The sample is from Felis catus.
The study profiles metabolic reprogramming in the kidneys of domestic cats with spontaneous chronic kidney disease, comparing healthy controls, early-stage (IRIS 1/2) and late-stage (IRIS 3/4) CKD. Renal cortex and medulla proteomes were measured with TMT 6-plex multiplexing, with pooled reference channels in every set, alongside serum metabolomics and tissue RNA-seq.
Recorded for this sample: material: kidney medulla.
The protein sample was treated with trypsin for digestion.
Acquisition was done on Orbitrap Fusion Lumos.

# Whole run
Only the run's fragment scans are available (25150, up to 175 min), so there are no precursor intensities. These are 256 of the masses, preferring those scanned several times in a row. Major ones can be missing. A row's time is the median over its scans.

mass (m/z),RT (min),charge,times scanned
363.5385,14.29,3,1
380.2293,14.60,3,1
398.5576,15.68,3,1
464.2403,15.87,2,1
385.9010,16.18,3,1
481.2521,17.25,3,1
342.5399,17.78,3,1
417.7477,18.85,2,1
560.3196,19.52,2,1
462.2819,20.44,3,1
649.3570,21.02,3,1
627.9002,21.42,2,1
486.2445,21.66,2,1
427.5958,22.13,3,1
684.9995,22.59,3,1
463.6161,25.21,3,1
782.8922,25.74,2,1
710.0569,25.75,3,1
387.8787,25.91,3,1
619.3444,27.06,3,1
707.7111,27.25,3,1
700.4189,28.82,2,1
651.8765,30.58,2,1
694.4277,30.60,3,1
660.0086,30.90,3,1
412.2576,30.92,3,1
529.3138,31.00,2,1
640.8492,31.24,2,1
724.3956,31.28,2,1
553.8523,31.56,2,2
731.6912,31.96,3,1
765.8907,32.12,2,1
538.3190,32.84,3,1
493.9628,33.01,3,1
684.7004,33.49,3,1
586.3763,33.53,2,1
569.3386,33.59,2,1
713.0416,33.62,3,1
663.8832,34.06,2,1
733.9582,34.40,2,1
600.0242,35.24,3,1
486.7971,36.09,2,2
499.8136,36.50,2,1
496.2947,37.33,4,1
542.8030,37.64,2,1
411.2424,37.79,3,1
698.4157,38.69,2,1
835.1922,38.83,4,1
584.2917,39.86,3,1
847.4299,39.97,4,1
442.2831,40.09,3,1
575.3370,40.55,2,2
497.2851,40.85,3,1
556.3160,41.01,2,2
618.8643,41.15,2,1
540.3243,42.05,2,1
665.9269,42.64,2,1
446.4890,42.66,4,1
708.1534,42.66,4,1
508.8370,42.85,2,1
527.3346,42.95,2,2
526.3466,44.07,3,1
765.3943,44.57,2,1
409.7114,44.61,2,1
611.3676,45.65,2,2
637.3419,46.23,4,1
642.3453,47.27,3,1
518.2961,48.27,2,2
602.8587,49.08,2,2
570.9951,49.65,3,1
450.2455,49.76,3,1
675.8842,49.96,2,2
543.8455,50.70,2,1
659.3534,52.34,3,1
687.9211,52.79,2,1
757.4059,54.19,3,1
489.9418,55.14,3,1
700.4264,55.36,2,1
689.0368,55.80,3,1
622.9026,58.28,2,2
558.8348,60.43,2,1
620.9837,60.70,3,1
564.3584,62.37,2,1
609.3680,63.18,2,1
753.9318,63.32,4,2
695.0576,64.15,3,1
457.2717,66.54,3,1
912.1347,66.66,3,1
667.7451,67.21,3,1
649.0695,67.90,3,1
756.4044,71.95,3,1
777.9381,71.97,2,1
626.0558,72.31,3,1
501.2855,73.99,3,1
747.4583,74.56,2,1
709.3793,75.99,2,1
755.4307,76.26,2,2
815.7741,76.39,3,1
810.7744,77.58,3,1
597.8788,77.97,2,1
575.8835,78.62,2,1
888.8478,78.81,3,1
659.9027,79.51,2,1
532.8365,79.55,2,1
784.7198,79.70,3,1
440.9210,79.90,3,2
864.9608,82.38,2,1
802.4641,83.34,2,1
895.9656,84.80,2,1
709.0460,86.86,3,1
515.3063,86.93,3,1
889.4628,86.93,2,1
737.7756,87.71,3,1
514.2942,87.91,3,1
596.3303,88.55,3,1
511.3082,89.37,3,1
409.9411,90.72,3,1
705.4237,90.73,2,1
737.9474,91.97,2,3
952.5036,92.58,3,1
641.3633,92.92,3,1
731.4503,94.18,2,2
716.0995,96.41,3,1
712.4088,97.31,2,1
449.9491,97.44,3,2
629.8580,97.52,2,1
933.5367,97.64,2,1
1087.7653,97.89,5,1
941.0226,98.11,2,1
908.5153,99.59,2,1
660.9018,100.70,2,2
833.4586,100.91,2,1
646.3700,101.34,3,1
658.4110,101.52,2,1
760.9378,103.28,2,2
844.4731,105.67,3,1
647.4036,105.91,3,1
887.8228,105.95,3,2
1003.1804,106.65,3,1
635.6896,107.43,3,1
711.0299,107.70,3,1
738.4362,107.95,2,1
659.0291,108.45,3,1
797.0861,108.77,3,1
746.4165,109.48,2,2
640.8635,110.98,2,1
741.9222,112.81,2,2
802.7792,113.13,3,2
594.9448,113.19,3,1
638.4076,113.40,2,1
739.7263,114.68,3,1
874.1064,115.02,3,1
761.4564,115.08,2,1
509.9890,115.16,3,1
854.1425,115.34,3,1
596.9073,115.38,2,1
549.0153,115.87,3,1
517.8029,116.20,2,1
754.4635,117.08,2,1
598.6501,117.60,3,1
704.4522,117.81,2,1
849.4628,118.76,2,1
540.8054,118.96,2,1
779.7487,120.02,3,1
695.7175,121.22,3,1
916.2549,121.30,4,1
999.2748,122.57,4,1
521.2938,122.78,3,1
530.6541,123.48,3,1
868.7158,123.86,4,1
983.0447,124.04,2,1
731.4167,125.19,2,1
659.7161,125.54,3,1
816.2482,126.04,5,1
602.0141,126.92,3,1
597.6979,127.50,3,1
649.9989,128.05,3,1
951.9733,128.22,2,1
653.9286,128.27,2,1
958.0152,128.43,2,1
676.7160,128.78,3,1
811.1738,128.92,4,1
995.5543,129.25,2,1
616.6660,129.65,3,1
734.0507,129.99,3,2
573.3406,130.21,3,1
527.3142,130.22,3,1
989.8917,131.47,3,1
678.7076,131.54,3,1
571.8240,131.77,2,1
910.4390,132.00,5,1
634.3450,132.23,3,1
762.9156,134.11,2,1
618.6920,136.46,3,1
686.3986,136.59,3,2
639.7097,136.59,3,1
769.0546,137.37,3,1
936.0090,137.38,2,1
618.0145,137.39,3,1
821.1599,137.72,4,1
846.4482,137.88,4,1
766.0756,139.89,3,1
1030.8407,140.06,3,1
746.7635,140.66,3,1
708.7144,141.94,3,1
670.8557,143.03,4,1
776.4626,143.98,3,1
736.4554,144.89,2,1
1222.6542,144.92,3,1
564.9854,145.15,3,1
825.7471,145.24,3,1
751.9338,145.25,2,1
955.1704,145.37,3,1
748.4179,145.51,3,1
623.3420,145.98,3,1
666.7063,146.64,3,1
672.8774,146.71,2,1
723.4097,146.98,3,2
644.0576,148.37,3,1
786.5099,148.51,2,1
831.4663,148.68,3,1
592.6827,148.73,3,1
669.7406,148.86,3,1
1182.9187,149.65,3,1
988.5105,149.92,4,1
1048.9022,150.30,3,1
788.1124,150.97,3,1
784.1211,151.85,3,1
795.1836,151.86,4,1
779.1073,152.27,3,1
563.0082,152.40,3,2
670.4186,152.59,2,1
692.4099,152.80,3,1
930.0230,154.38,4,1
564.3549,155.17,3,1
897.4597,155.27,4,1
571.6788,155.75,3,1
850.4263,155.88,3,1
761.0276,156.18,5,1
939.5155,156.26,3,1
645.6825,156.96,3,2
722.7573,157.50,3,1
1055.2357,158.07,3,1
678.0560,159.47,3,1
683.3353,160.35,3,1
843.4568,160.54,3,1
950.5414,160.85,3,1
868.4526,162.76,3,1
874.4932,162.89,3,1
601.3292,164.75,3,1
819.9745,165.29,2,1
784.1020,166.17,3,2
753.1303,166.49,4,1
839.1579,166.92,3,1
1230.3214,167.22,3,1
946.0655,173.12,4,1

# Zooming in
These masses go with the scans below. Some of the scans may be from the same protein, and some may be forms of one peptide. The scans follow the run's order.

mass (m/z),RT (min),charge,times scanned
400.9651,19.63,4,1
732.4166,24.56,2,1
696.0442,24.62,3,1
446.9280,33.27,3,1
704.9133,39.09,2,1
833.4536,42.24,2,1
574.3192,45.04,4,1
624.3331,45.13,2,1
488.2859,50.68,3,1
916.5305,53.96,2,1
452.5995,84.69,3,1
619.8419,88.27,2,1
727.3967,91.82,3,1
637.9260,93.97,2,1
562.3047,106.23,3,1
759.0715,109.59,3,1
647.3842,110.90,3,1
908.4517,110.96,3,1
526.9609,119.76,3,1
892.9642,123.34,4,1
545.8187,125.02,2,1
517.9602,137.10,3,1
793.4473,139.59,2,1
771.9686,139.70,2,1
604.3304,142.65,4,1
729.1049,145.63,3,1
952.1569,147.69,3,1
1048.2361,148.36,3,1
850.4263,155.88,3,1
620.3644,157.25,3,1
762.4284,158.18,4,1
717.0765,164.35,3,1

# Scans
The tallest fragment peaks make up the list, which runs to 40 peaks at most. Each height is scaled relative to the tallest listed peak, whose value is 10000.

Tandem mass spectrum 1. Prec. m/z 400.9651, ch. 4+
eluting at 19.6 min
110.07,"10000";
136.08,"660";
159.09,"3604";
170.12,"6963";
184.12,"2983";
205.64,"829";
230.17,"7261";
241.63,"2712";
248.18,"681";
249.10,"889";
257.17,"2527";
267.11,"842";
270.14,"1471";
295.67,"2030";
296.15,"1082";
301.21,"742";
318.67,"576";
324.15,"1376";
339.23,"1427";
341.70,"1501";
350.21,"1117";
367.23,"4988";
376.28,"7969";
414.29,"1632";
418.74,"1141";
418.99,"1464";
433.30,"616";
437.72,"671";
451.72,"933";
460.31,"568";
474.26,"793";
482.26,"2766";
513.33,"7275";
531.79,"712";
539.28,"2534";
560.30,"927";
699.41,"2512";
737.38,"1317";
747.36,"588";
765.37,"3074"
Peak assignments: {"376.28": "y(1)", "513.33": "y(2)", "257.17": "y(2)^2", "699.41": "y(3)", "350.21": "y(3)^2", "418.74": "y(4)^2", "531.79": "y(6)^2", "560.30": "y(7)^2", "367.23": "b(1)", "184.12": "b(1)^2", "482.26": "b(2)", "241.63": "b(2)^2", "539.28": "b(3)", "270.14": "b(3)^2", "318.67": "b(4)^2", "765.37": "b(5)", "451.72": "b(6)^2", "341.70": "y(3)-NH3^2", "474.26": "y(5)-H2O^2", "747.36": "b(5)-H2O", "339.23": "a(1)", "737.38": "a(5)", "249.10": "int. EH-H2O", "267.11": "int. EH", "296.15": "int. HW-CO", "324.15": "int. HW", "110.07": "H immonium", "159.09": "W immonium", "230.17": "whole tag"}
Candidate peptides:
  [+229.1629]-HN[+0.9840]GPEHWHK[+229.1629] | 99%
Protein: Carbonic anhydrase (CA2, A0ABI7XXV4)

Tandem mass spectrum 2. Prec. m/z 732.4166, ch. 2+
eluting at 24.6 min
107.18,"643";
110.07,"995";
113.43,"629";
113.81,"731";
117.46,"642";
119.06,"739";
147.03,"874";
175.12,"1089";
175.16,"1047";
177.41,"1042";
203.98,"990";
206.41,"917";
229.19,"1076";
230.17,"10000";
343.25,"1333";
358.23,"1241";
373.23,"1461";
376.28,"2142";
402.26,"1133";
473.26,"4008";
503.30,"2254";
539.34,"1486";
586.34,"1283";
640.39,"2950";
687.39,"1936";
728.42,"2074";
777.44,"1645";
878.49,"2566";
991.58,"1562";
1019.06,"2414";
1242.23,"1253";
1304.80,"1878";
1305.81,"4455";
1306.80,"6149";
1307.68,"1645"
Peak assignments: {"376.28": "y(1)", "539.34": "y(2)", "640.39": "y(3)", "777.44": "y(4)", "878.49": "y(5)", "991.58": "y(6)", "358.23": "b(1)", "473.26": "b(2)", "586.34": "b(3)", "687.39": "b(4)", "110.07": "H immonium", "230.17": "whole tag"}
Candidate peptides:
  [+229.1629]-QDITHTYK[+229.1629] | 99%
Protein: Protein-glutamine gamma-glutamyltransferase 2 (TGM2, A0ABI7XZM1)

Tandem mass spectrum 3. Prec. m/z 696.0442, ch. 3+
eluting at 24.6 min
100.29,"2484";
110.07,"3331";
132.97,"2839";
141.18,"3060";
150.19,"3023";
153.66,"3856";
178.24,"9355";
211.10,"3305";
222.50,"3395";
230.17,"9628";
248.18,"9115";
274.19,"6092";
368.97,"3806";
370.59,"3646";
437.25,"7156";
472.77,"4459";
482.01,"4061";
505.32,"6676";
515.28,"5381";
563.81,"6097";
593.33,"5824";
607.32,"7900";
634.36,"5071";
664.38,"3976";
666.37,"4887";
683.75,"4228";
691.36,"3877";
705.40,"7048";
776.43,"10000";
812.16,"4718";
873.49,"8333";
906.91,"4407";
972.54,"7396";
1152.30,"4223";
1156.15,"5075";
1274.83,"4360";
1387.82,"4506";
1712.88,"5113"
Peak assignments: {"505.32": "y(2)", "634.36": "y(3)", "705.40": "y(4)", "776.43": "y(5)", "873.49": "y(6)", "437.25": "y(6)^2", "972.54": "b(6)", "515.28": "b(7)^2", "563.81": "b(8)^2", "607.32": "b(9)^2", "691.36": "b(11)^2", "230.17": "whole tag"}
Candidate peptides:
  [+229.1629]-RESLQEGPSPAAEEK[+229.1629] | 99%
Protein: Bcl-2 Bcl-2 homology region 1-3 domain-containing protein (BCL2L13, A0ABI7YY40)

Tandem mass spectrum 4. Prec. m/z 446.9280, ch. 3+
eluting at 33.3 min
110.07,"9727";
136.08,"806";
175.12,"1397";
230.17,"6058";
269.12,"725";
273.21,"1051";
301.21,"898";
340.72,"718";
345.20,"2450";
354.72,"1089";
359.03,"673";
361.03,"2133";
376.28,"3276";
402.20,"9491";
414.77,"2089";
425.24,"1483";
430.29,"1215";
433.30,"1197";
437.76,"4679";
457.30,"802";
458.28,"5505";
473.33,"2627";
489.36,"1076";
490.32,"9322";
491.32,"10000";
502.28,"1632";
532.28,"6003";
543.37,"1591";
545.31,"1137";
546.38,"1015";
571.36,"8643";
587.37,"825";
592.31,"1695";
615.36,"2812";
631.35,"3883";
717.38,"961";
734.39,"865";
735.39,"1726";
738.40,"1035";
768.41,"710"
Peak assignments: {"175.12": "y(1)", "532.28": "y(5)", "631.35": "y(6)", "768.41": "y(7)", "345.20": "b(1)", "458.28": "b(2)", "571.36": "b(3)", "354.72": "b(4)^2", "430.29": "a(2)", "543.37": "a(3)", "110.07": "H immonium", "230.17": "whole tag"}
Candidate peptides:
  [+229.1629]-DLLHVGTQAR | 99%
Protein: 5-oxoprolinase, ATP-hydrolysing (OPLAH, A0ABI7VT47)

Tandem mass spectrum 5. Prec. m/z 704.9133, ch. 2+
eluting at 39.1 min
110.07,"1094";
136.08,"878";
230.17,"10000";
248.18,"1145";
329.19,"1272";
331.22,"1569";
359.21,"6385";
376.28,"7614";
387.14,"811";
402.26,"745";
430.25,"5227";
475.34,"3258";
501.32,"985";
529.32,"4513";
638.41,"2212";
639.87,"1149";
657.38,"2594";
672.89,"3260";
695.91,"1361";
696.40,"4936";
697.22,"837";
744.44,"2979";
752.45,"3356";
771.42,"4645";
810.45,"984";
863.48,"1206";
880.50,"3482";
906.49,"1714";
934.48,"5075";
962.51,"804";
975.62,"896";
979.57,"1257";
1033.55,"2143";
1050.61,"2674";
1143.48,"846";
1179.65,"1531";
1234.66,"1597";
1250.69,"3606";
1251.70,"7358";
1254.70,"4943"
Peak assignments: {"376.28": "y(1)", "475.34": "y(2)", "638.41": "y(3)", "752.45": "y(4)", "880.50": "y(5)", "979.57": "y(6)", "1050.61": "y(7)", "359.21": "b(1)", "430.25": "b(2)", "529.32": "b(3)", "657.38": "b(4)", "771.42": "b(5)", "934.48": "b(6)", "1033.55": "b(7)", "863.48": "y(5)-NH3", "331.22": "a(1)", "402.26": "a(2)", "501.32": "a(3)", "906.49": "a(6)", "695.91": "parent-H2O^2", "696.40": "parent-NH3^2", "136.08": "Y immonium", "230.17": "whole tag"}
Candidate peptides:
  [+229.1629]-EAVQNYVK[+229.1629] | 99%
Protein: thioredoxin-disulfide reductase (NADPH) (TXNRD2, A0ABI7ZHH9)

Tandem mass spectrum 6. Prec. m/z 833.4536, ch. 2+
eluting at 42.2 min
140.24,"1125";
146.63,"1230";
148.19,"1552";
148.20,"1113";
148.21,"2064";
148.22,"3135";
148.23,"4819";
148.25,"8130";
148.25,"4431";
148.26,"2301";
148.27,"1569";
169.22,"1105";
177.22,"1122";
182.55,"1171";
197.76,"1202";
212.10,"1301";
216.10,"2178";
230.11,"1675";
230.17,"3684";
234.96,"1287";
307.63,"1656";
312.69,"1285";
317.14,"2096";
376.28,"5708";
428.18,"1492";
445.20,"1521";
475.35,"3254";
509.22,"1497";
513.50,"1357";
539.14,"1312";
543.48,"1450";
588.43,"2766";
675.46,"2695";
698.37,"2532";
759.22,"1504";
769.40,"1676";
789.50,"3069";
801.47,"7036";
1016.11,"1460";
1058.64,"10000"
Peak assignments: {"376.28": "y(1)", "475.35": "y(2)", "588.43": "y(3)", "675.46": "y(4)", "789.50": "y(5)", "1058.64": "y(8)", "230.11": "b(2)", "317.14": "b(3)", "445.20": "b(4)", "212.10": "b(2)-H2O", "428.18": "b(4)-NH3", "230.17": "whole tag"}
Candidate peptides:
  QTSQYPTANSLVK[+229.1629] | 99%
Protein: C1q domain-containing protein (C1QC, A0ABI7YIW5)

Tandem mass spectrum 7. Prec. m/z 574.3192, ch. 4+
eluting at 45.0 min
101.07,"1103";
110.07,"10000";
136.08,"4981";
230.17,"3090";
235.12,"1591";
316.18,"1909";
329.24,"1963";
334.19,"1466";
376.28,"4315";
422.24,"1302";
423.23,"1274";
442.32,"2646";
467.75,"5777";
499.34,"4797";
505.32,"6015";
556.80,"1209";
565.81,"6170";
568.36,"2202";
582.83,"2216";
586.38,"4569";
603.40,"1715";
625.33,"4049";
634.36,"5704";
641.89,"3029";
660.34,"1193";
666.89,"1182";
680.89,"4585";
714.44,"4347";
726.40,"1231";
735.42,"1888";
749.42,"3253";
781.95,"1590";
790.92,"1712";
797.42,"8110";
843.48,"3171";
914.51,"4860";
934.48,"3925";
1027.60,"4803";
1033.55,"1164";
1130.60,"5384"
Peak assignments: {"376.28": "y(1)", "505.32": "y(2)", "634.36": "y(3)", "797.42": "y(4)", "934.48": "y(5)", "467.75": "y(5)^2", "1033.55": "y(6)", "1130.60": "y(7)", "565.81": "y(7)^2", "423.23": "y(8)^3", "726.40": "y(10)^2", "790.92": "y(11)^2", "329.24": "b(1)", "442.32": "b(2)", "499.34": "b(3)", "586.38": "b(4)", "714.44": "b(5)", "843.48": "b(6)", "914.51": "b(7)", "1027.60": "b(8)", "582.83": "b(9)^2", "680.89": "b(11)^2", "749.42": "b(12)^2", "556.80": "y(7)-H2O^2", "625.33": "y(8)-H2O^2", "568.36": "b(4)-H2O", "235.12": "int. HP", "334.19": "int. HPV", "101.07": "Q immonium", "110.07": "H immonium", "136.08": "Y immonium", "230.17": "whole tag"}
Candidate peptides:
  [+229.1629]-VLGSQEALHPVHYEEK[+229.1629] | 99%
Protein: Amine oxidase (MAOA, A0ABI7VU70)

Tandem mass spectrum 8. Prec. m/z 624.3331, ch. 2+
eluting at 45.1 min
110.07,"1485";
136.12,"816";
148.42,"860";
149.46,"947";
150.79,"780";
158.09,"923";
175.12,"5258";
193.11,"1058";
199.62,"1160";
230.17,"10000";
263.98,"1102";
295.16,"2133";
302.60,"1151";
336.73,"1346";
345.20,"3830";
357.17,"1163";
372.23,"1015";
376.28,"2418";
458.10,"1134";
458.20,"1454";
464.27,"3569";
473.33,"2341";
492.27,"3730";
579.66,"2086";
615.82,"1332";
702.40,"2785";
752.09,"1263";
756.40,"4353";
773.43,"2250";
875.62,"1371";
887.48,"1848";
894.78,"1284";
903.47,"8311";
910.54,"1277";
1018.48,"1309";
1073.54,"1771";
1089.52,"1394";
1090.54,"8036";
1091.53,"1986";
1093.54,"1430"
Peak assignments: {"175.12": "y(1)", "756.40": "y(7)", "903.47": "y(8)", "345.20": "b(1)", "492.27": "b(2)", "702.40": "b(4)", "773.43": "b(5)", "887.48": "b(6)", "1073.54": "b(8)", "158.09": "y(1)-NH3", "458.20": "y(4)-NH3", "464.27": "a(2)", "615.82": "parent-NH3^2", "230.17": "whole tag"}
Candidate peptides:
  [+229.1629]-DFPIANGER | 99%
Protein: Carbonic anhydrase (CA2, A0ABI7XXV4)

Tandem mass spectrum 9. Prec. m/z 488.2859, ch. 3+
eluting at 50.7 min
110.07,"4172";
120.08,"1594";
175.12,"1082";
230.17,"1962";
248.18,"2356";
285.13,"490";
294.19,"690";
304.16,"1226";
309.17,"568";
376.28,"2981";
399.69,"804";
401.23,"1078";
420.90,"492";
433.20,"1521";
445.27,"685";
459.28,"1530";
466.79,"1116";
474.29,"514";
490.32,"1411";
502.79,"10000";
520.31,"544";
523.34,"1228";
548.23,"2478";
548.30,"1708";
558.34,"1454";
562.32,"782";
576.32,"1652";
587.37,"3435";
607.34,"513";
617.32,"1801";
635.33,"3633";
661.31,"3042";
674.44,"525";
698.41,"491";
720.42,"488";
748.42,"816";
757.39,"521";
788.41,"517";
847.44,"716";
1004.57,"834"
Peak assignments: {"376.28": "y(1)", "490.32": "y(2)", "587.37": "y(3)", "294.19": "y(3)^2", "401.23": "b(2)", "548.30": "b(3)", "635.33": "b(4)", "748.42": "b(5)", "698.41": "y(4)-NH3", "617.32": "b(4)-H2O", "520.31": "a(3)", "607.34": "a(4)", "720.42": "a(5)", "120.08": "F immonium", "230.17": "whole tag"}
Candidate peptides:
  [+229.1629]-GNFSIQPNK[+229.1629] | 99%
Protein: NADH-cytochrome b5 reductase (CYB5R1, A0ABI7XJ57)

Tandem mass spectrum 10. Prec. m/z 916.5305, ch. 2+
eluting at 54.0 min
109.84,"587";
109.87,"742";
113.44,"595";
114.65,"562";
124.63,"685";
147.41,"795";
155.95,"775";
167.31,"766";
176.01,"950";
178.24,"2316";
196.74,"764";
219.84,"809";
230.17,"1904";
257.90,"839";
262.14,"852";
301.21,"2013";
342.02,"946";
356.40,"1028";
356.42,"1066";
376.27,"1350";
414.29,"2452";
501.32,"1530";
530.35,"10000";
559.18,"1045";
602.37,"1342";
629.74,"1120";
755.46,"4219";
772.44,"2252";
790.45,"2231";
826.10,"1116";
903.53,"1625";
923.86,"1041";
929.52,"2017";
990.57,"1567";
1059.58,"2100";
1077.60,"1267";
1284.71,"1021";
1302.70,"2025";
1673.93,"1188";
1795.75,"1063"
Peak assignments: {"376.27": "y(1)", "530.35": "y(3)", "755.46": "y(5)", "929.52": "y(7)", "301.21": "b(1)", "414.29": "b(2)", "501.32": "b(3)", "602.37": "b(4)", "790.45": "b(6)", "903.53": "b(7)", "990.57": "b(8)", "1077.60": "b(9)", "772.44": "b(6)-H2O", "1059.58": "b(9)-H2O", "230.17": "whole tag"}
Candidate peptides:
  [+229.1629]-ALSTTSISSPQPGK[+229.1629] | 99%
Protein: Drebrin like (A0ABI7X5Z9)

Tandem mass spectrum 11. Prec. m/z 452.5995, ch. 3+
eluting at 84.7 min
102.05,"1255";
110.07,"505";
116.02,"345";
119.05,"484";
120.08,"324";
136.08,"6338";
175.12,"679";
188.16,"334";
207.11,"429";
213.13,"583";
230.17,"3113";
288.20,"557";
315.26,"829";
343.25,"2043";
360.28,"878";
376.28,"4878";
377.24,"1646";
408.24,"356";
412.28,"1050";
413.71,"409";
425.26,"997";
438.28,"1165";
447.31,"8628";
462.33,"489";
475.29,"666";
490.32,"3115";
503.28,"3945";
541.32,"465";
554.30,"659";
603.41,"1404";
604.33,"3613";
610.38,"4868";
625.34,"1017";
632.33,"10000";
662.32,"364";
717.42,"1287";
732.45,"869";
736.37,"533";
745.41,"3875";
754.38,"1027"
Peak assignments: {"376.28": "y(1)", "447.31": "y(2)", "610.38": "y(3)", "343.25": "b(1)", "503.28": "b(2)", "632.33": "b(3)", "745.41": "b(4)", "315.26": "a(1)", "475.29": "a(2)", "604.33": "a(3)", "717.42": "a(4)", "102.05": "E immonium", "136.08": "Y immonium", "230.17": "whole tag"}
Candidate peptides:
  [+229.1629]-IC[+57.0215]ELYAK[+229.1629] at M+1 | 50%
  [+229.1629]-LC[+57.0215]ELYAK[+229.1629] at M+1 | 50%
Leucine and isoleucine cannot be told apart here.
Protein: Amine oxidase (MAOA, A0ABI7VU70)

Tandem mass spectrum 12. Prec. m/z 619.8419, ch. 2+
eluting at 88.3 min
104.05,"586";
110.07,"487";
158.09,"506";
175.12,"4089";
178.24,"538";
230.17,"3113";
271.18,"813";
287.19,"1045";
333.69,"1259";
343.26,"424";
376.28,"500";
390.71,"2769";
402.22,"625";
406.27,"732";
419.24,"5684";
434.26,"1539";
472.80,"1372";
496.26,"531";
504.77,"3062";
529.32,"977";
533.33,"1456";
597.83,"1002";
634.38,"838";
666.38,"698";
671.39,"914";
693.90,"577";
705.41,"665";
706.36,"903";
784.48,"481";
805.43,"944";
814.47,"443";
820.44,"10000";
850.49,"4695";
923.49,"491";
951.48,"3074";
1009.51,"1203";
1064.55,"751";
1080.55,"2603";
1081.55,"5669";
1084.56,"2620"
Peak assignments: {"175.12": "y(1)", "419.24": "y(3)", "706.36": "y(6)", "805.43": "y(7)", "287.19": "b(1)", "434.26": "b(2)", "533.33": "b(3)", "634.38": "b(4)", "705.41": "b(5)", "820.44": "b(6)", "951.48": "b(7)", "158.09": "y(1)-NH3", "271.18": "y(2)-NH3", "402.22": "y(3)-NH3", "406.27": "a(2)", "923.49": "a(7)", "104.05": "M immonium", "230.17": "whole tag"}
Candidate peptides:
  [+229.1629]-GFVTADMIR | 99%
Protein: NADH-cytochrome b5 reductase (CYB5R1, A0ABI7XJ57)

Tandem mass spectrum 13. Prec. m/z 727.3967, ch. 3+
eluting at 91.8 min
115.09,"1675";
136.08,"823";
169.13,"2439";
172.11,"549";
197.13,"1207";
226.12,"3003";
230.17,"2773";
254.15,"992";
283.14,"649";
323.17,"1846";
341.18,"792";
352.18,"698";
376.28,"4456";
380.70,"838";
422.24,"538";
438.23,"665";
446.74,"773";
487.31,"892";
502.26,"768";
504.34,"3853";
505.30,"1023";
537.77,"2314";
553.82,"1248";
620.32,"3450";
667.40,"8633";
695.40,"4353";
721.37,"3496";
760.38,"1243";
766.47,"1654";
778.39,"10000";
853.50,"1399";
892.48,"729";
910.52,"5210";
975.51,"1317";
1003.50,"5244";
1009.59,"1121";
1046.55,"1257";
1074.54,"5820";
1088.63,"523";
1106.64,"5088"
Peak assignments: {"376.28": "y(1)", "504.34": "y(2)", "667.40": "y(3)", "766.47": "y(4)", "853.50": "y(5)", "910.52": "y(6)", "1009.59": "y(7)", "1106.64": "y(8)", "553.82": "y(8)^2", "505.30": "b(2)", "620.32": "b(3)", "721.37": "b(4)", "778.39": "b(5)", "1003.50": "b(7)", "1074.54": "b(8)", "487.31": "y(2)-NH3", "1088.63": "y(8)-H2O", "760.38": "b(5)-H2O", "975.51": "a(7)", "1046.55": "a(8)", "169.13": "int. PV-CO", "197.13": "int. PV", "226.12": "int. PQ", "254.15": "int. PVG", "283.14": "int. GPQ", "341.18": "int. PVGS", "136.08": "Y immonium", "230.17": "whole tag"}
Candidate peptides:
  [+229.1629]-FQDTGPQAPVGSVYQK[+229.1629] | 99%
Protein: Drebrin like (A0ABI7X5Z9)

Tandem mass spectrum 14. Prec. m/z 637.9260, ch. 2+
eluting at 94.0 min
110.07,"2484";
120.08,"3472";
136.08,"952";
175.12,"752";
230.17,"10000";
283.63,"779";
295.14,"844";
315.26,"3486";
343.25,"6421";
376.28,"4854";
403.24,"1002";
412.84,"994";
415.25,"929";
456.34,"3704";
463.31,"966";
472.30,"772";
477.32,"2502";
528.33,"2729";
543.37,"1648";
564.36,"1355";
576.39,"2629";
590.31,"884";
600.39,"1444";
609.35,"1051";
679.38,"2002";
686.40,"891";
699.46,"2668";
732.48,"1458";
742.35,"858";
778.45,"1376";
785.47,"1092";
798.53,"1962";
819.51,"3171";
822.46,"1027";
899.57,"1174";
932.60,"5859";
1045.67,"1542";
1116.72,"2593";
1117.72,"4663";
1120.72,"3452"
Peak assignments: {"376.28": "y(1)", "477.32": "y(2)", "576.39": "y(3)", "732.48": "y(5)", "819.51": "y(6)", "932.60": "y(7)", "343.25": "b(1)", "456.34": "b(2)", "543.37": "b(3)", "600.39": "b(4)", "699.46": "b(5)", "798.53": "b(6)", "899.57": "b(7)", "315.26": "a(1)", "230.17": "whole tag"}
Candidate peptides:
  [+229.1629]-ILSGVVTK[+229.1629] | 99%
Protein: Small ribosomal subunit protein uS17 (RPS11, A0ABI8AHD1)

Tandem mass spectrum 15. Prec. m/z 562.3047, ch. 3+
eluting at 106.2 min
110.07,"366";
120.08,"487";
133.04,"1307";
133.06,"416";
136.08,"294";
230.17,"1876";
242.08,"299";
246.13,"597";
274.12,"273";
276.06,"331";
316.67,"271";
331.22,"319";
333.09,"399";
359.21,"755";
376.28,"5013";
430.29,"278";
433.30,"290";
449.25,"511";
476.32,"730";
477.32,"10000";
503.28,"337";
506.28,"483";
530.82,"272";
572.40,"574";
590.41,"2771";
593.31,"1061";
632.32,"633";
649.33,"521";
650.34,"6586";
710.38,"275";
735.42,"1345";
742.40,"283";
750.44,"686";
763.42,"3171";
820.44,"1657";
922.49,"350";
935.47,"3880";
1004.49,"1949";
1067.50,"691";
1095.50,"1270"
Peak assignments: {"376.28": "y(1)", "477.32": "y(2)", "590.41": "y(3)", "750.44": "y(4)", "922.49": "y(6)", "359.21": "b(1)", "506.28": "b(2)", "593.31": "b(3)", "650.34": "b(4)", "763.42": "b(5)", "820.44": "b(6)", "935.47": "b(7)", "1095.50": "b(8)", "572.40": "y(3)-H2O", "632.32": "b(4)-H2O", "331.22": "a(1)", "735.42": "a(5)", "1067.50": "a(8)", "246.13": "int. C[+57.0215]L-CO", "274.12": "int. C[+57.0215]L", "276.06": "int. DC[+57.0215]", "333.09": "int. GDC[+57.0215]", "120.08": "F immonium", "133.04": "C(cam) immonium", "230.17": "whole tag"}
Candidate peptides:
  [+229.1629]-EFSGLGDC[+57.0215]LTK[+229.1629] | 99%
Protein: ADP/ATP translocase (SLC25A4, A0ABI7X1I6)

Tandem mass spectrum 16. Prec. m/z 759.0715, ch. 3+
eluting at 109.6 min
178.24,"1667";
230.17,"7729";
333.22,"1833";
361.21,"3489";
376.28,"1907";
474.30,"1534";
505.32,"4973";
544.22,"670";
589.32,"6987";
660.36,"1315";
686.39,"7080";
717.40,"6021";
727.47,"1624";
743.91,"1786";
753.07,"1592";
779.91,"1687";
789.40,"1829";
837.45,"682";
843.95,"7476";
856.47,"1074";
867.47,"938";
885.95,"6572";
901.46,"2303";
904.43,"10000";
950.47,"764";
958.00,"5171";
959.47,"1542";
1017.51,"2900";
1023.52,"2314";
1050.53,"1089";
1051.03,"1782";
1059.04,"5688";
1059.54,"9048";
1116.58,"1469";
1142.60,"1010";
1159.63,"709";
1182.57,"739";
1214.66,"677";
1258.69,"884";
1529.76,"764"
Peak assignments: {"376.28": "y(1)", "505.32": "y(2)", "717.40": "y(4)", "1159.63": "y(8)", "1258.69": "y(9)", "686.39": "y(10)^2", "743.91": "y(11)^2", "843.95": "y(13)^2", "901.46": "y(14)^2", "958.00": "y(15)^2", "361.21": "b(1)", "474.30": "b(2)", "589.32": "b(3)", "660.36": "b(4)", "789.40": "b(5)", "904.43": "b(6)", "1017.51": "b(7)", "1116.58": "b(8)", "779.91": "b(12)^2", "885.95": "b(14)^2", "950.47": "b(15)^2", "856.47": "y(5)-NH3", "1142.60": "y(8)-NH3", "333.22": "a(1)", "753.07": "parent-H2O^3", "230.17": "whole tag"}
Candidate peptides:
  [+229.1629]-MLDAEDIVNTARPDEK[+229.1629] | 99%
Protein: Actinin alpha 4 (ACTN4, A0ABI8AA22)

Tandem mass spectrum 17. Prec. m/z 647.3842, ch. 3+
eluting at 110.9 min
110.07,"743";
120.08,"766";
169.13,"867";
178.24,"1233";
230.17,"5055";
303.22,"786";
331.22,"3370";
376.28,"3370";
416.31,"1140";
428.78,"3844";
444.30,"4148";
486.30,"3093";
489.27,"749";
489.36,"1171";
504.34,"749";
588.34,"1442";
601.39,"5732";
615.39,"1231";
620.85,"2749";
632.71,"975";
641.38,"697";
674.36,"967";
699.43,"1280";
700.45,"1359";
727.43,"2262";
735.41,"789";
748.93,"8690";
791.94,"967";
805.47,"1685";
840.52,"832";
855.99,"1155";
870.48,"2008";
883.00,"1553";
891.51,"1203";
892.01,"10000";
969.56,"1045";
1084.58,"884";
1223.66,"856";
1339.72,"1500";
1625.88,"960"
Peak assignments: {"376.28": "y(1)", "504.34": "y(2)", "601.39": "y(3)", "700.45": "y(4)", "428.78": "y(5)^2", "486.30": "y(6)^2", "748.93": "y(10)^2", "805.47": "y(11)^2", "331.22": "b(1)", "444.30": "b(2)", "727.43": "b(4)", "840.52": "b(5)", "969.56": "b(6)", "1084.58": "b(7)", "620.85": "b(8)^2", "1223.66": "b(8)-NH3", "303.22": "a(1)", "416.31": "a(2)", "641.38": "parent-H2O^3", "230.17": "whole tag"}
Candidate peptides:
  [+229.1629]-TIPWLEDRVPQK[+229.1629] | 99%
Protein: Actinin alpha 4 (ACTN4, A0ABI8AA22)
Probably co-isolated: [+229.1629]-MGAVFM[+15.9949]DAPVSGGVGAAR [z=3] - b(3) 489.27, b(4) 588.34, y(8) 674.36, b(5) 735.41, y(10) 870.48

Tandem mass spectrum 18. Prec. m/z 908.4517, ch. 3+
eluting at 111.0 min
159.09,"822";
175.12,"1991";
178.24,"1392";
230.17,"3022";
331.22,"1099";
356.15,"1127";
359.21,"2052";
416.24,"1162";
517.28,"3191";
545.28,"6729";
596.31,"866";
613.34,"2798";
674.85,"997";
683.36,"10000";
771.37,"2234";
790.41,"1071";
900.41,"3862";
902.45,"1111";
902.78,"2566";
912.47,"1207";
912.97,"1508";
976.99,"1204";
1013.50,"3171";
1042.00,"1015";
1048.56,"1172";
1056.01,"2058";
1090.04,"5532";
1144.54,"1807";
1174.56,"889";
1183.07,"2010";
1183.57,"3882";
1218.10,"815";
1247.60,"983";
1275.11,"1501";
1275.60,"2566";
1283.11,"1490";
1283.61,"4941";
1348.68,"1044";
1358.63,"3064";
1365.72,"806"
Peak assignments: {"175.12": "y(1)", "613.34": "y(5)", "1365.72": "y(11)", "683.36": "y(11)^2", "790.41": "y(13)^2", "912.47": "y(15)^2", "976.99": "y(16)^2", "1090.04": "y(18)^2", "1183.07": "y(20)^2", "359.21": "b(1)", "416.24": "b(2)", "545.28": "b(3)", "771.37": "b(5)", "900.41": "b(6)", "1013.50": "b(7)", "1144.54": "b(8)", "1358.63": "b(10)", "1056.01": "b(16)^2", "1218.10": "b(19)^2", "1275.11": "b(20)^2", "596.31": "y(5)-NH3", "1048.56": "y(9)-NH3", "1348.68": "y(11)-NH3", "674.85": "y(11)-NH3^2", "1174.56": "y(20)-NH3^2", "331.22": "a(1)", "517.28": "a(3)", "902.45": "parent-H2O^3", "902.78": "parent-NH3^3", "356.15": "int. EPE", "159.09": "W immonium", "230.17": "whole tag", "912.97": "y(15)^2 iso1", "1183.57": "y(20)^2 iso1", "1275.60": "b(20)^2 iso1"}
Candidate peptides:
  [+229.1629]-EGEPEELMVDNWRPAQPLNNR | 99%
Protein: Carbonic anhydrase (CA2, A0ABI7XXV4)

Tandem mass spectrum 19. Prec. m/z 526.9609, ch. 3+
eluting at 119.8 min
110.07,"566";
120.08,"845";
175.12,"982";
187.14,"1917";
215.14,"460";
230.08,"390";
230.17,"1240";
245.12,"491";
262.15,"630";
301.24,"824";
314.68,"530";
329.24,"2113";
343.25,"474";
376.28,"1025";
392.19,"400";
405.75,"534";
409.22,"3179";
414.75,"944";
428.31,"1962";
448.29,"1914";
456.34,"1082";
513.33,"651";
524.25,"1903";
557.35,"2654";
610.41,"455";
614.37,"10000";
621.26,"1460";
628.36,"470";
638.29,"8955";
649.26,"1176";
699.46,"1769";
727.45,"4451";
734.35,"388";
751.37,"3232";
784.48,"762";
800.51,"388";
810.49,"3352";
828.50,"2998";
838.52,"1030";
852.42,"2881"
Peak assignments: {"175.12": "y(1)", "262.15": "y(2)", "409.22": "y(3)", "524.25": "y(4)", "638.29": "y(5)", "751.37": "y(6)", "852.42": "y(7)", "329.24": "b(1)", "428.31": "b(2)", "557.35": "b(3)", "614.37": "b(4)", "727.45": "b(5)", "828.50": "b(6)", "245.12": "y(2)-NH3", "392.19": "y(3)-NH3", "621.26": "y(5)-NH3", "734.35": "y(6)-NH3", "810.49": "b(6)-H2O", "301.24": "a(1)", "699.46": "a(5)", "800.51": "a(6)", "187.14": "int. LT-CO", "215.14": "int. LT", "230.08": "int. ND", "120.08": "F immonium", "230.17": "whole tag"}
Candidate peptides:
  [+229.1629]-VVEGLTINDFSR | 99%
Protein: Malate dehydrogenase, cytoplasmic (MDH1, Q7YRU4)

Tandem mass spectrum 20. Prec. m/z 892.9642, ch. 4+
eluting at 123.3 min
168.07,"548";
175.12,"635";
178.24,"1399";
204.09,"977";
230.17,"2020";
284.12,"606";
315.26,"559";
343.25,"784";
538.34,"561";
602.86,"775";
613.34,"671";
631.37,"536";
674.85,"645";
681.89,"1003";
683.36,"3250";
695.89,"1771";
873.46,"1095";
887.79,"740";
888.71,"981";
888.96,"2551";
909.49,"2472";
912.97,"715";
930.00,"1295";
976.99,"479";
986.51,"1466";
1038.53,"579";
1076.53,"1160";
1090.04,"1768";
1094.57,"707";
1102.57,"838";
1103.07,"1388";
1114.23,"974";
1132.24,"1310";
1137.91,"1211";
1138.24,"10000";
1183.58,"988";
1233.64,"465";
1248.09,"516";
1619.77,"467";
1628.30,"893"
Compared with scan 18, the neutral mass is about 845.49 Da heavier. The peaks in common include that scan's y(1), y(5), y(11)^2, y(16)^2 and y(18)^2.
Peak assignments: {"175.12": "y(1)", "613.34": "y(5)", "909.49": "y(8)", "683.36": "y(11)^2", "976.99": "y(16)^2", "1090.04": "y(18)^2", "343.25": "b(1)", "538.34": "b(5)^2", "602.86": "b(6)^2", "631.37": "b(7)^2", "695.89": "b(8)^2", "873.46": "b(11)^2", "930.00": "b(12)^2", "1102.57": "b(15)^2", "674.85": "y(11)-NH3^2", "986.51": "b(13)-H2O^2", "315.26": "a(1)", "888.71": "parent-NH3^4", "284.12": "int. GEP", "230.17": "whole tag", "888.96": "parent-NH3^4 iso1", "1103.07": "b(15)^2 iso1"}
Candidate peptides:
  [+229.1629]-LNFNK[+229.1629]EGEPEELMVDNWRPAQPLNNR | 90%
Protein: Carbonic anhydrase (CA2, A0ABI7XXV4)

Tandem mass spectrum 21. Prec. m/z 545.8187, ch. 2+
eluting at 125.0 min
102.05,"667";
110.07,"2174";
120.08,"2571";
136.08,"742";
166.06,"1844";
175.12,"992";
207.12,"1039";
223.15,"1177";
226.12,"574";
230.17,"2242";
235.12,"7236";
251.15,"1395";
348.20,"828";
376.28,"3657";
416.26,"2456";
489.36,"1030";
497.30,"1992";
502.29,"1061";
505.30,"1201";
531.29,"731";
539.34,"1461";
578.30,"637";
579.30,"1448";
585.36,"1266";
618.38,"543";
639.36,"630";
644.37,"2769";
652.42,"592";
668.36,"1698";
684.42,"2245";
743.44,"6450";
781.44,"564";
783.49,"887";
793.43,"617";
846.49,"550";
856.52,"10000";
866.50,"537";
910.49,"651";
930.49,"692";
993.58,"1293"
Peak assignments: no assignments
Candidate peptides: unidentified

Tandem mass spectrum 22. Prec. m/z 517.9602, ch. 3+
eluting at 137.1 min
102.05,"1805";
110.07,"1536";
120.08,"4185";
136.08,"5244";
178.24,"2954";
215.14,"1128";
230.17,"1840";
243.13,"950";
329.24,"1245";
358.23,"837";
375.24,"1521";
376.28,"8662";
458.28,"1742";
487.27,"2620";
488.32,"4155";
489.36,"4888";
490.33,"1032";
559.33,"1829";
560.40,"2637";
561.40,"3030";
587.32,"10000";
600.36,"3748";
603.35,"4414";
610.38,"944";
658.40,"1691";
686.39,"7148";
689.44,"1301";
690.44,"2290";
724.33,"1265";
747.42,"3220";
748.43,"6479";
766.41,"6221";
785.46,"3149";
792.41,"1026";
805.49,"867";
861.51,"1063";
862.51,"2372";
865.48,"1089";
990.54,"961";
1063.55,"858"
Peak assignments: no assignments
Candidate peptides: unassigned

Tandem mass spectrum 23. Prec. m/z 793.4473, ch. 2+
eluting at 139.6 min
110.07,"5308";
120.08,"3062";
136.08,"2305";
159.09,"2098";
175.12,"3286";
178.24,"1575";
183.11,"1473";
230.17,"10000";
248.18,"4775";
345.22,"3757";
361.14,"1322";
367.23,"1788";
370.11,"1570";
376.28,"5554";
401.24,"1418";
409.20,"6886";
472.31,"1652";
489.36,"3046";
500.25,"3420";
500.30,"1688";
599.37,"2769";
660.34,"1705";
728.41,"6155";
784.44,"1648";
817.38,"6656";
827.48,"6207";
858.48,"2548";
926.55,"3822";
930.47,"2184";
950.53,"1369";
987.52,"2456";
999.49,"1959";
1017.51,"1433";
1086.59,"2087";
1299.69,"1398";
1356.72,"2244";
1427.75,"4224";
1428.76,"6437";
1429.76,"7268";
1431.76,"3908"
Peak assignments: {"175.12": "y(1)", "345.22": "y(3)", "660.34": "y(5)", "858.48": "y(7)", "987.52": "y(8)", "1086.59": "y(9)", "1299.69": "y(12)", "401.24": "b(3)", "500.30": "b(4)", "599.37": "b(5)", "728.41": "b(6)", "827.48": "b(7)", "926.55": "b(8)", "472.31": "a(4)", "784.44": "parent-H2O^2", "159.09": "W immonium", "230.17": "whole tag"}
Candidate peptides:
  [+229.1629]-GGGVVEVVWEGLR | 99%
Protein: Paralemmin 3 (PALM3, A0ABI8ASW0)

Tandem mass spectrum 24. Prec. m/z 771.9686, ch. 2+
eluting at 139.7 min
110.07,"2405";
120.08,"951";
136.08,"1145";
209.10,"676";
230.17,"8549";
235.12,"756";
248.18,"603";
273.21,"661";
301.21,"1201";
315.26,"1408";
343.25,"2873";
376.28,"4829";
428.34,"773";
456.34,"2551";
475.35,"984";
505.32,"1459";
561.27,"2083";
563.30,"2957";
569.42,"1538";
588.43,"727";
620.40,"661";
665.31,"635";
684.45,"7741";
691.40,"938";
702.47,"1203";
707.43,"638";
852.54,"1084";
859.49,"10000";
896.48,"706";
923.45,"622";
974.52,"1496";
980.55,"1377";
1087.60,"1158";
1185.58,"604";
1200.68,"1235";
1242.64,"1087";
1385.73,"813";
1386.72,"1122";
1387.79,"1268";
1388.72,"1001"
Peak assignments: {"376.28": "y(1)", "505.32": "y(2)", "691.40": "y(3)", "859.49": "y(5)", "974.52": "y(6)", "1087.60": "y(7)", "1200.68": "y(8)", "343.25": "b(1)", "456.34": "b(2)", "569.42": "b(3)", "684.45": "b(4)", "852.54": "b(6)", "315.26": "a(1)", "428.34": "a(2)", "230.17": "whole tag"}
Candidate peptides:
  [+229.1629]-LLLDPAWEK[+229.1629] | 99%
Protein: Actinin alpha 4 (ACTN4, A0ABI8AA22)

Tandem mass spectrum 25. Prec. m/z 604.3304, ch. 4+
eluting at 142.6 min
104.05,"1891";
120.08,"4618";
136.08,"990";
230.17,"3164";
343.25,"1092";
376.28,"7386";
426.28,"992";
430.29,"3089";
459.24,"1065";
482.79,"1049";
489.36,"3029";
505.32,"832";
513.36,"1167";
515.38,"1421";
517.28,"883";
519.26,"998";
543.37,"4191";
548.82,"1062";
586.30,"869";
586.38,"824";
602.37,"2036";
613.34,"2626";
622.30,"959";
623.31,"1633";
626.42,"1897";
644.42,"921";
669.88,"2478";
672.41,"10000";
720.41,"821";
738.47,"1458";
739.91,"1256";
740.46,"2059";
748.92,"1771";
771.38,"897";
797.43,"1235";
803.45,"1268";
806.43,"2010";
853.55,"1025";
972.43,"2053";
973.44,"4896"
Peak assignments: {"376.28": "y(1)", "489.36": "y(2)", "626.42": "y(3)", "740.46": "y(4)", "853.55": "y(5)", "548.82": "y(7)^2", "613.34": "y(8)^2", "669.88": "y(9)^2", "720.41": "y(10)^2", "748.92": "y(11)^2", "806.43": "y(12)^2", "343.25": "b(1)", "430.29": "b(2)", "543.37": "b(3)", "672.41": "b(4)", "803.45": "b(5)", "482.79": "y(6)-NH3^2", "739.91": "y(11)-H2O^2", "797.43": "y(12)-H2O^2", "515.38": "a(3)", "644.42": "a(4)", "104.05": "M immonium", "230.17": "whole tag"}
Candidate peptides:
  [+229.1629]-ISIEMN[+0.9840]GTLEDQLNHLK[+229.1629] | 98%
Protein: Actinin alpha 4 (ACTN4, A0ABI8AA22)

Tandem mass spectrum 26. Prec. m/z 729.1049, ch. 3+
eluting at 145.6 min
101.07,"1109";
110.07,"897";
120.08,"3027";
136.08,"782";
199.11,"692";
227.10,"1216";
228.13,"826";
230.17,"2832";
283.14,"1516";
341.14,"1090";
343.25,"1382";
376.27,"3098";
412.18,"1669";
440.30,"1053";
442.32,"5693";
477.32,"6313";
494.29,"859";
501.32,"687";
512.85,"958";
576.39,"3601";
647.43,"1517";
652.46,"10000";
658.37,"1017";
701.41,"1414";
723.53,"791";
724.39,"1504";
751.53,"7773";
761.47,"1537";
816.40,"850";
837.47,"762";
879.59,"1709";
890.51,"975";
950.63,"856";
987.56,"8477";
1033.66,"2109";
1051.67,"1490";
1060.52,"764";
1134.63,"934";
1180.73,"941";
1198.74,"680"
Peak assignments: {"376.27": "y(1)", "477.32": "y(2)", "576.39": "y(3)", "647.43": "y(4)", "761.47": "y(5)", "890.51": "y(6)", "987.56": "y(7)", "494.29": "y(7)^2", "1134.63": "y(8)", "343.25": "b(1)", "442.32": "b(2)", "652.46": "b(4)", "751.53": "b(5)", "879.59": "b(6)", "950.63": "b(7)", "1051.67": "b(8)", "1198.74": "b(9)", "1033.66": "b(8)-H2O", "1180.73": "b(9)-H2O", "723.53": "a(5)", "199.11": "int. PE-CO", "227.10": "int. PE", "228.13": "int. VQ", "341.14": "int. PEN", "412.18": "int. PENA", "101.07": "Q immonium", "120.08": "F immonium", "230.17": "whole tag"}
Candidate peptides:
  [+229.1629]-LVPLVQATFPENAVTK[+229.1629] | 99%
Protein: Ankyrin 1 (ANK1, A0ABI8A0S6)

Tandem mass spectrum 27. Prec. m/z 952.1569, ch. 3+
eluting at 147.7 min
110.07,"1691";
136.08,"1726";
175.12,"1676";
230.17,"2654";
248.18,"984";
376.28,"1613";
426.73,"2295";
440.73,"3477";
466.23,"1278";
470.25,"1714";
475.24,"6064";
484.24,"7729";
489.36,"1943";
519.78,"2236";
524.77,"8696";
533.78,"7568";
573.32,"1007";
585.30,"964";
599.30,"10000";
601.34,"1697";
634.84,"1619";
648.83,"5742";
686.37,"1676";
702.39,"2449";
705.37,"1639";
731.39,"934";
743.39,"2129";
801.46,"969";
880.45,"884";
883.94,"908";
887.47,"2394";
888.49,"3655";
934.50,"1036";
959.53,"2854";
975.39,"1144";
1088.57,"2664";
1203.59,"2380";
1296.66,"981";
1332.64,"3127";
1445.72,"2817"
Peak assignments: {"175.12": "y(1)", "601.34": "y(7)", "702.39": "y(8)", "801.46": "y(9)", "888.49": "y(10)", "959.53": "y(11)", "1088.57": "y(12)", "1203.59": "y(13)", "1332.64": "y(14)", "1445.72": "y(15)", "686.37": "b(4)", "743.39": "b(5)", "880.45": "b(6)", "440.73": "b(6)^2", "484.24": "b(7)^2", "533.78": "b(8)^2", "599.30": "b(9)^2", "1296.66": "b(10)", "648.83": "b(10)^2", "705.37": "b(11)^2", "883.94": "b(14)^2", "475.24": "b(7)-H2O^2", "524.77": "b(8)-H2O^2", "110.07": "H immonium", "230.17": "whole tag"}
Candidate peptides:
  [+229.1629]-VQNN[+0.9840]GHSVMVLLEDEASVTGGGLAAR | 90%
  [+229.1629]-VQN[+0.9840]NGHSVMVLLEDEASVTGGGLAAR | 10%
Positional isomers that this scan does not fully resolve.
Protein: Carbonic anhydrase (CA4, A0ABI7XS31)

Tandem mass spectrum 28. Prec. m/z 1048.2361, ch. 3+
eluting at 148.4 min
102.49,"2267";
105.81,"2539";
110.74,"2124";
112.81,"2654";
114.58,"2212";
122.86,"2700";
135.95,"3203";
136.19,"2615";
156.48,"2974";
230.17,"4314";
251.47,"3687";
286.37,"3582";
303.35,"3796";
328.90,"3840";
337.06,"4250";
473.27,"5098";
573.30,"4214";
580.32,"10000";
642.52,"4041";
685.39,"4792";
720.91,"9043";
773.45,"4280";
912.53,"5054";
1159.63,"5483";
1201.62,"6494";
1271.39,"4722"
Peak assignments: {"912.53": "y(9)", "1201.62": "y(12)", "473.27": "b(6)^2", "1159.63": "b(8)", "580.32": "b(8)^2", "685.39": "b(10)^2", "720.91": "b(11)^2", "230.17": "whole tag"}
Candidate peptides:
  [+229.1629]-YRIPADVDPLAITSSLSSDGVLTVNGPR | 60%
Protein: Alpha-crystallin B chain (CRYAB, A0ABI7Z4K2), if the peptide is right

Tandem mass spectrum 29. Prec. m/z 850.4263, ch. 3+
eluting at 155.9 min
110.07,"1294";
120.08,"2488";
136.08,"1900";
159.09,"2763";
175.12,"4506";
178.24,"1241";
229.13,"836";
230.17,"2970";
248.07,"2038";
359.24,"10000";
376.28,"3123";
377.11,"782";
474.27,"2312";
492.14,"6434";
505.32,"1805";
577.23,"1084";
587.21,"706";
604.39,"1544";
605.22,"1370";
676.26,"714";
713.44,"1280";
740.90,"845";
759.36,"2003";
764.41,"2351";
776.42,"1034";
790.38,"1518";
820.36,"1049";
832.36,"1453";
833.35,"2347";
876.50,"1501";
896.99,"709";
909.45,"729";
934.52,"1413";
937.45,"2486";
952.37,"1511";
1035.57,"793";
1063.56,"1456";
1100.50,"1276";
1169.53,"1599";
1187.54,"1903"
Peak assignments: {"376.28": "y(1)", "505.32": "y(2)", "604.39": "y(3)", "764.41": "y(4)", "934.52": "y(6)", "1063.56": "y(7)", "790.38": "b(5)", "937.45": "b(6)", "1100.50": "b(7)", "1187.54": "b(8)", "1169.53": "b(8)-H2O", "909.45": "a(6)", "120.08": "F immonium", "136.08": "Y immonium", "159.09": "W immonium", "230.17": "whole tag"}
Candidate peptides:
  [+229.1629]-SEENTFYSWLEGLC[+57.0215]VEK[+229.1629] | 99%
Protein: ERO1-like protein alpha (ERO1A, A0ABI7WGJ7)

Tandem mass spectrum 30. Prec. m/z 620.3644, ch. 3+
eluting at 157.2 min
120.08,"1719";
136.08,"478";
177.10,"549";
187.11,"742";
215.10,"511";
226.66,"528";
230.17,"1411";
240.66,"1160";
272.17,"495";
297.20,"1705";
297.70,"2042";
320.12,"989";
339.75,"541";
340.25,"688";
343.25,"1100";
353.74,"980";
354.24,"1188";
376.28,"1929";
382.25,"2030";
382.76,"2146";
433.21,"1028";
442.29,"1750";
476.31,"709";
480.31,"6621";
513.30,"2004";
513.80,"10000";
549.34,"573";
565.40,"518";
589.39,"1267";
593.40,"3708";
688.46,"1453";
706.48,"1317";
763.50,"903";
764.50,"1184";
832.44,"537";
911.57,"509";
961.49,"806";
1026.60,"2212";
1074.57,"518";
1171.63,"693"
Peak assignments: {"272.17": "y(2)", "832.44": "y(6)", "961.49": "y(7)", "1074.57": "y(8)", "1171.63": "y(9)", "476.31": "b(2)", "589.39": "b(3)", "688.46": "b(4)", "120.08": "F immonium", "136.08": "Y immonium", "230.17": "whole tag"}
Candidate peptides:
  [+229.1629]-VFLVPLEYFLHPR | 90%
Protein: Nudix hydrolase domain-containing protein (NUDT7, A0ABI7WP96)

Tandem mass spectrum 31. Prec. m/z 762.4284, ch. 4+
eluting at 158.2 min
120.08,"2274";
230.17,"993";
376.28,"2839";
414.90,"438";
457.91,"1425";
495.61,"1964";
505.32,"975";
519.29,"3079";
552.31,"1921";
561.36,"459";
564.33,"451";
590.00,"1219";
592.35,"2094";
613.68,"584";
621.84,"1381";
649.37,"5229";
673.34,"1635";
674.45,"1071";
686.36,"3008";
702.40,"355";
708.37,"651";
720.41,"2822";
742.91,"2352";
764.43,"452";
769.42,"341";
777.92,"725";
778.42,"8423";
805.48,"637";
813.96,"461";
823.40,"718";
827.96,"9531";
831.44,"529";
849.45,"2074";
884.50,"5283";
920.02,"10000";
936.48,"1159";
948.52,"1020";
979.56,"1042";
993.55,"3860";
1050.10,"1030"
Peak assignments: {"376.28": "y(1)", "505.32": "y(2)", "592.35": "y(3)", "649.37": "y(4)", "720.41": "y(5)", "849.45": "y(6)", "948.52": "y(7)", "673.34": "b(4)", "564.33": "b(6)^2", "621.84": "b(7)^2", "686.36": "b(8)^2", "742.91": "b(9)^2", "778.42": "b(10)^2", "827.96": "b(11)^2", "884.50": "b(12)^2", "920.02": "b(13)^2", "993.55": "b(14)^2", "1050.10": "b(15)^2", "702.40": "y(5)-H2O", "831.44": "y(6)-H2O", "769.42": "b(10)-H2O^2", "120.08": "F immonium", "230.17": "whole tag"}
Candidate peptides:
  [+229.1629]-EAQDPK[+229.1629]DEIAVLAFLVEAGSEK[+229.1629] | 99%
Protein: Carbonic anhydrase (CA4, A0ABI7XS31)

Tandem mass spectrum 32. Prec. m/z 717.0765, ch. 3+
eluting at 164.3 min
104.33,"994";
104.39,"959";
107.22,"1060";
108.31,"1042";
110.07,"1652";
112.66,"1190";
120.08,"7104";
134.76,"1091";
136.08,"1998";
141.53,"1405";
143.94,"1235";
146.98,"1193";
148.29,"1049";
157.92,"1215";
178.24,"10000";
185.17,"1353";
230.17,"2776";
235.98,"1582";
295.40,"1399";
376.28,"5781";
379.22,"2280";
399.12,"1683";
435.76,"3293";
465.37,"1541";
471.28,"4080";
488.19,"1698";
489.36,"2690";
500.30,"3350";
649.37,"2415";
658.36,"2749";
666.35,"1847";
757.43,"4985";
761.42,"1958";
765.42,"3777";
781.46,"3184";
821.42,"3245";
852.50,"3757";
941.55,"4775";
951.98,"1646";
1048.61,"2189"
Peak assignments: {"376.28": "y(1)", "649.37": "y(4)", "658.36": "b(4)", "757.43": "b(5)", "941.55": "b(7)", "852.50": "b(6)-H2O", "120.08": "F immonium", "230.17": "whole tag"}
Candidate peptides:
  [+229.1629]-DEIAVLAFLVEAGSEK[+229.1629] | 90%
Protein: Carbonic anhydrase (CA4, A0ABI7XS31)

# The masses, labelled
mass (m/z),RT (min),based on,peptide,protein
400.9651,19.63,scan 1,[+229.1629]-HN[+0.9840]GPEHWHK[+229.1629],CA2
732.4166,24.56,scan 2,[+229.1629]-QDITHTYK[+229.1629],TGM2
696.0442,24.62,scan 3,[+229.1629]-RESLQEGPSPAAEEK[+229.1629],BCL2L13
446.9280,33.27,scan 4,[+229.1629]-DLLHVGTQAR,OPLAH
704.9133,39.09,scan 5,[+229.1629]-EAVQNYVK[+229.1629],TXNRD2
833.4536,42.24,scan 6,QTSQYPTANSLVK[+229.1629],C1QC
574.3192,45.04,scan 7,[+229.1629]-VLGSQEALHPVHYEEK[+229.1629],MAOA
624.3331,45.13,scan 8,[+229.1629]-DFPIANGER,CA2
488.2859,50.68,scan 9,[+229.1629]-GNFSIQPNK[+229.1629],CYB5R1
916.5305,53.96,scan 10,[+229.1629]-ALSTTSISSPQPGK[+229.1629],Drebrin like (A0ABI7X5Z9)
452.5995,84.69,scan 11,[+229.1629]-IC[+57.0215]ELYAK[+229.1629] at M+1 (I or L uncertain),MAOA
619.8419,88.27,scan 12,[+229.1629]-GFVTADMIR,CYB5R1
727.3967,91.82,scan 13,[+229.1629]-FQDTGPQAPVGSVYQK[+229.1629],Drebrin like (A0ABI7X5Z9)
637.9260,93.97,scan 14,[+229.1629]-ILSGVVTK[+229.1629],RPS11
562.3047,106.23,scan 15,[+229.1629]-EFSGLGDC[+57.0215]LTK[+229.1629],SLC25A4
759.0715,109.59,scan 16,[+229.1629]-MLDAEDIVNTARPDEK[+229.1629],ACTN4
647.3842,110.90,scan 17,[+229.1629]-TIPWLEDRVPQK[+229.1629],ACTN4
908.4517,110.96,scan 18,[+229.1629]-EGEPEELMVDNWRPAQPLNNR,CA2
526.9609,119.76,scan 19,[+229.1629]-VVEGLTINDFSR,MDH1
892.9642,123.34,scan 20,[+229.1629]-LNFNK[+229.1629]EGEPEELMVDNWRPAQPLNNR,CA2
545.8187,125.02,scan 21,unknown,-
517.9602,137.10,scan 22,unknown,-
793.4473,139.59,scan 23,[+229.1629]-GGGVVEVVWEGLR,PALM3
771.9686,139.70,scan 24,[+229.1629]-LLLDPAWEK[+229.1629],ACTN4
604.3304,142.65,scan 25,[+229.1629]-ISIEMN[+0.9840]GTLEDQLNHLK[+229.1629],ACTN4
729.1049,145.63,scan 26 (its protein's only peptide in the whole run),[+229.1629]-LVPLVQATFPENAVTK[+229.1629],ANK1 (rests on one peptide)
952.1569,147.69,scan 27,[+229.1629]-VQNN[+0.9840]GHSVMVLLEDEASVTGGGLAAR (site uncertain),CA4
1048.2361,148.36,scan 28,[+229.1629]-YRIPADVDPLAITSSLSSDGVLTVNGPR (uncertain),"CRYAB, if the peptide is right"
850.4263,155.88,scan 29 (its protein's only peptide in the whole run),[+229.1629]-SEENTFYSWLEGLC[+57.0215]VEK[+229.1629],ERO1A (rests on one peptide)
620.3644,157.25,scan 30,[+229.1629]-VFLVPLEYFLHPR,NUDT7
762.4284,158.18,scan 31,[+229.1629]-EAQDPK[+229.1629]DEIAVLAFLVEAGSEK[+229.1629],CA4
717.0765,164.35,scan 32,[+229.1629]-DEIAVLAFLVEAGSEK[+229.1629],CA4

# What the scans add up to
- Scans 1, 8, 18 and 20: 4 peptides of Carbonic anhydrase (CA2, A0ABI7XXV4). These scans cover residues 10-27 and 228-253 of its 260 residues.
- Scans 7 and 11: 2 peptides of Amine oxidase (MAOA, A0ABI7VU70). These scans cover residues 972-994 of its 1178 residues.
- Scans 9 and 12: 2 peptides of NADH-cytochrome b5 reductase (CYB5R1, A0ABI7XJ57). These scans cover residues 159-167 and 255-263 of its 305 residues.
- Scans 10 and 13: 2 peptides of Drebrin like (A0ABI7X5Z9). These scans cover residues 254-269 and 376-389 of its 536 residues.
- Scans 16, 17, 24 and 25: 4 peptides of Actinin alpha 4 (ACTN4, A0ABI8AA22). These scans cover residues 155-163, 353-368, 425-436 and 788-804 of its 1078 residues.
- Scans 27, 31 and 32: 3 peptides of Carbonic anhydrase (CA4, A0ABI7XS31). These scans cover residues 83-108 and 155-176 of its 313 residues.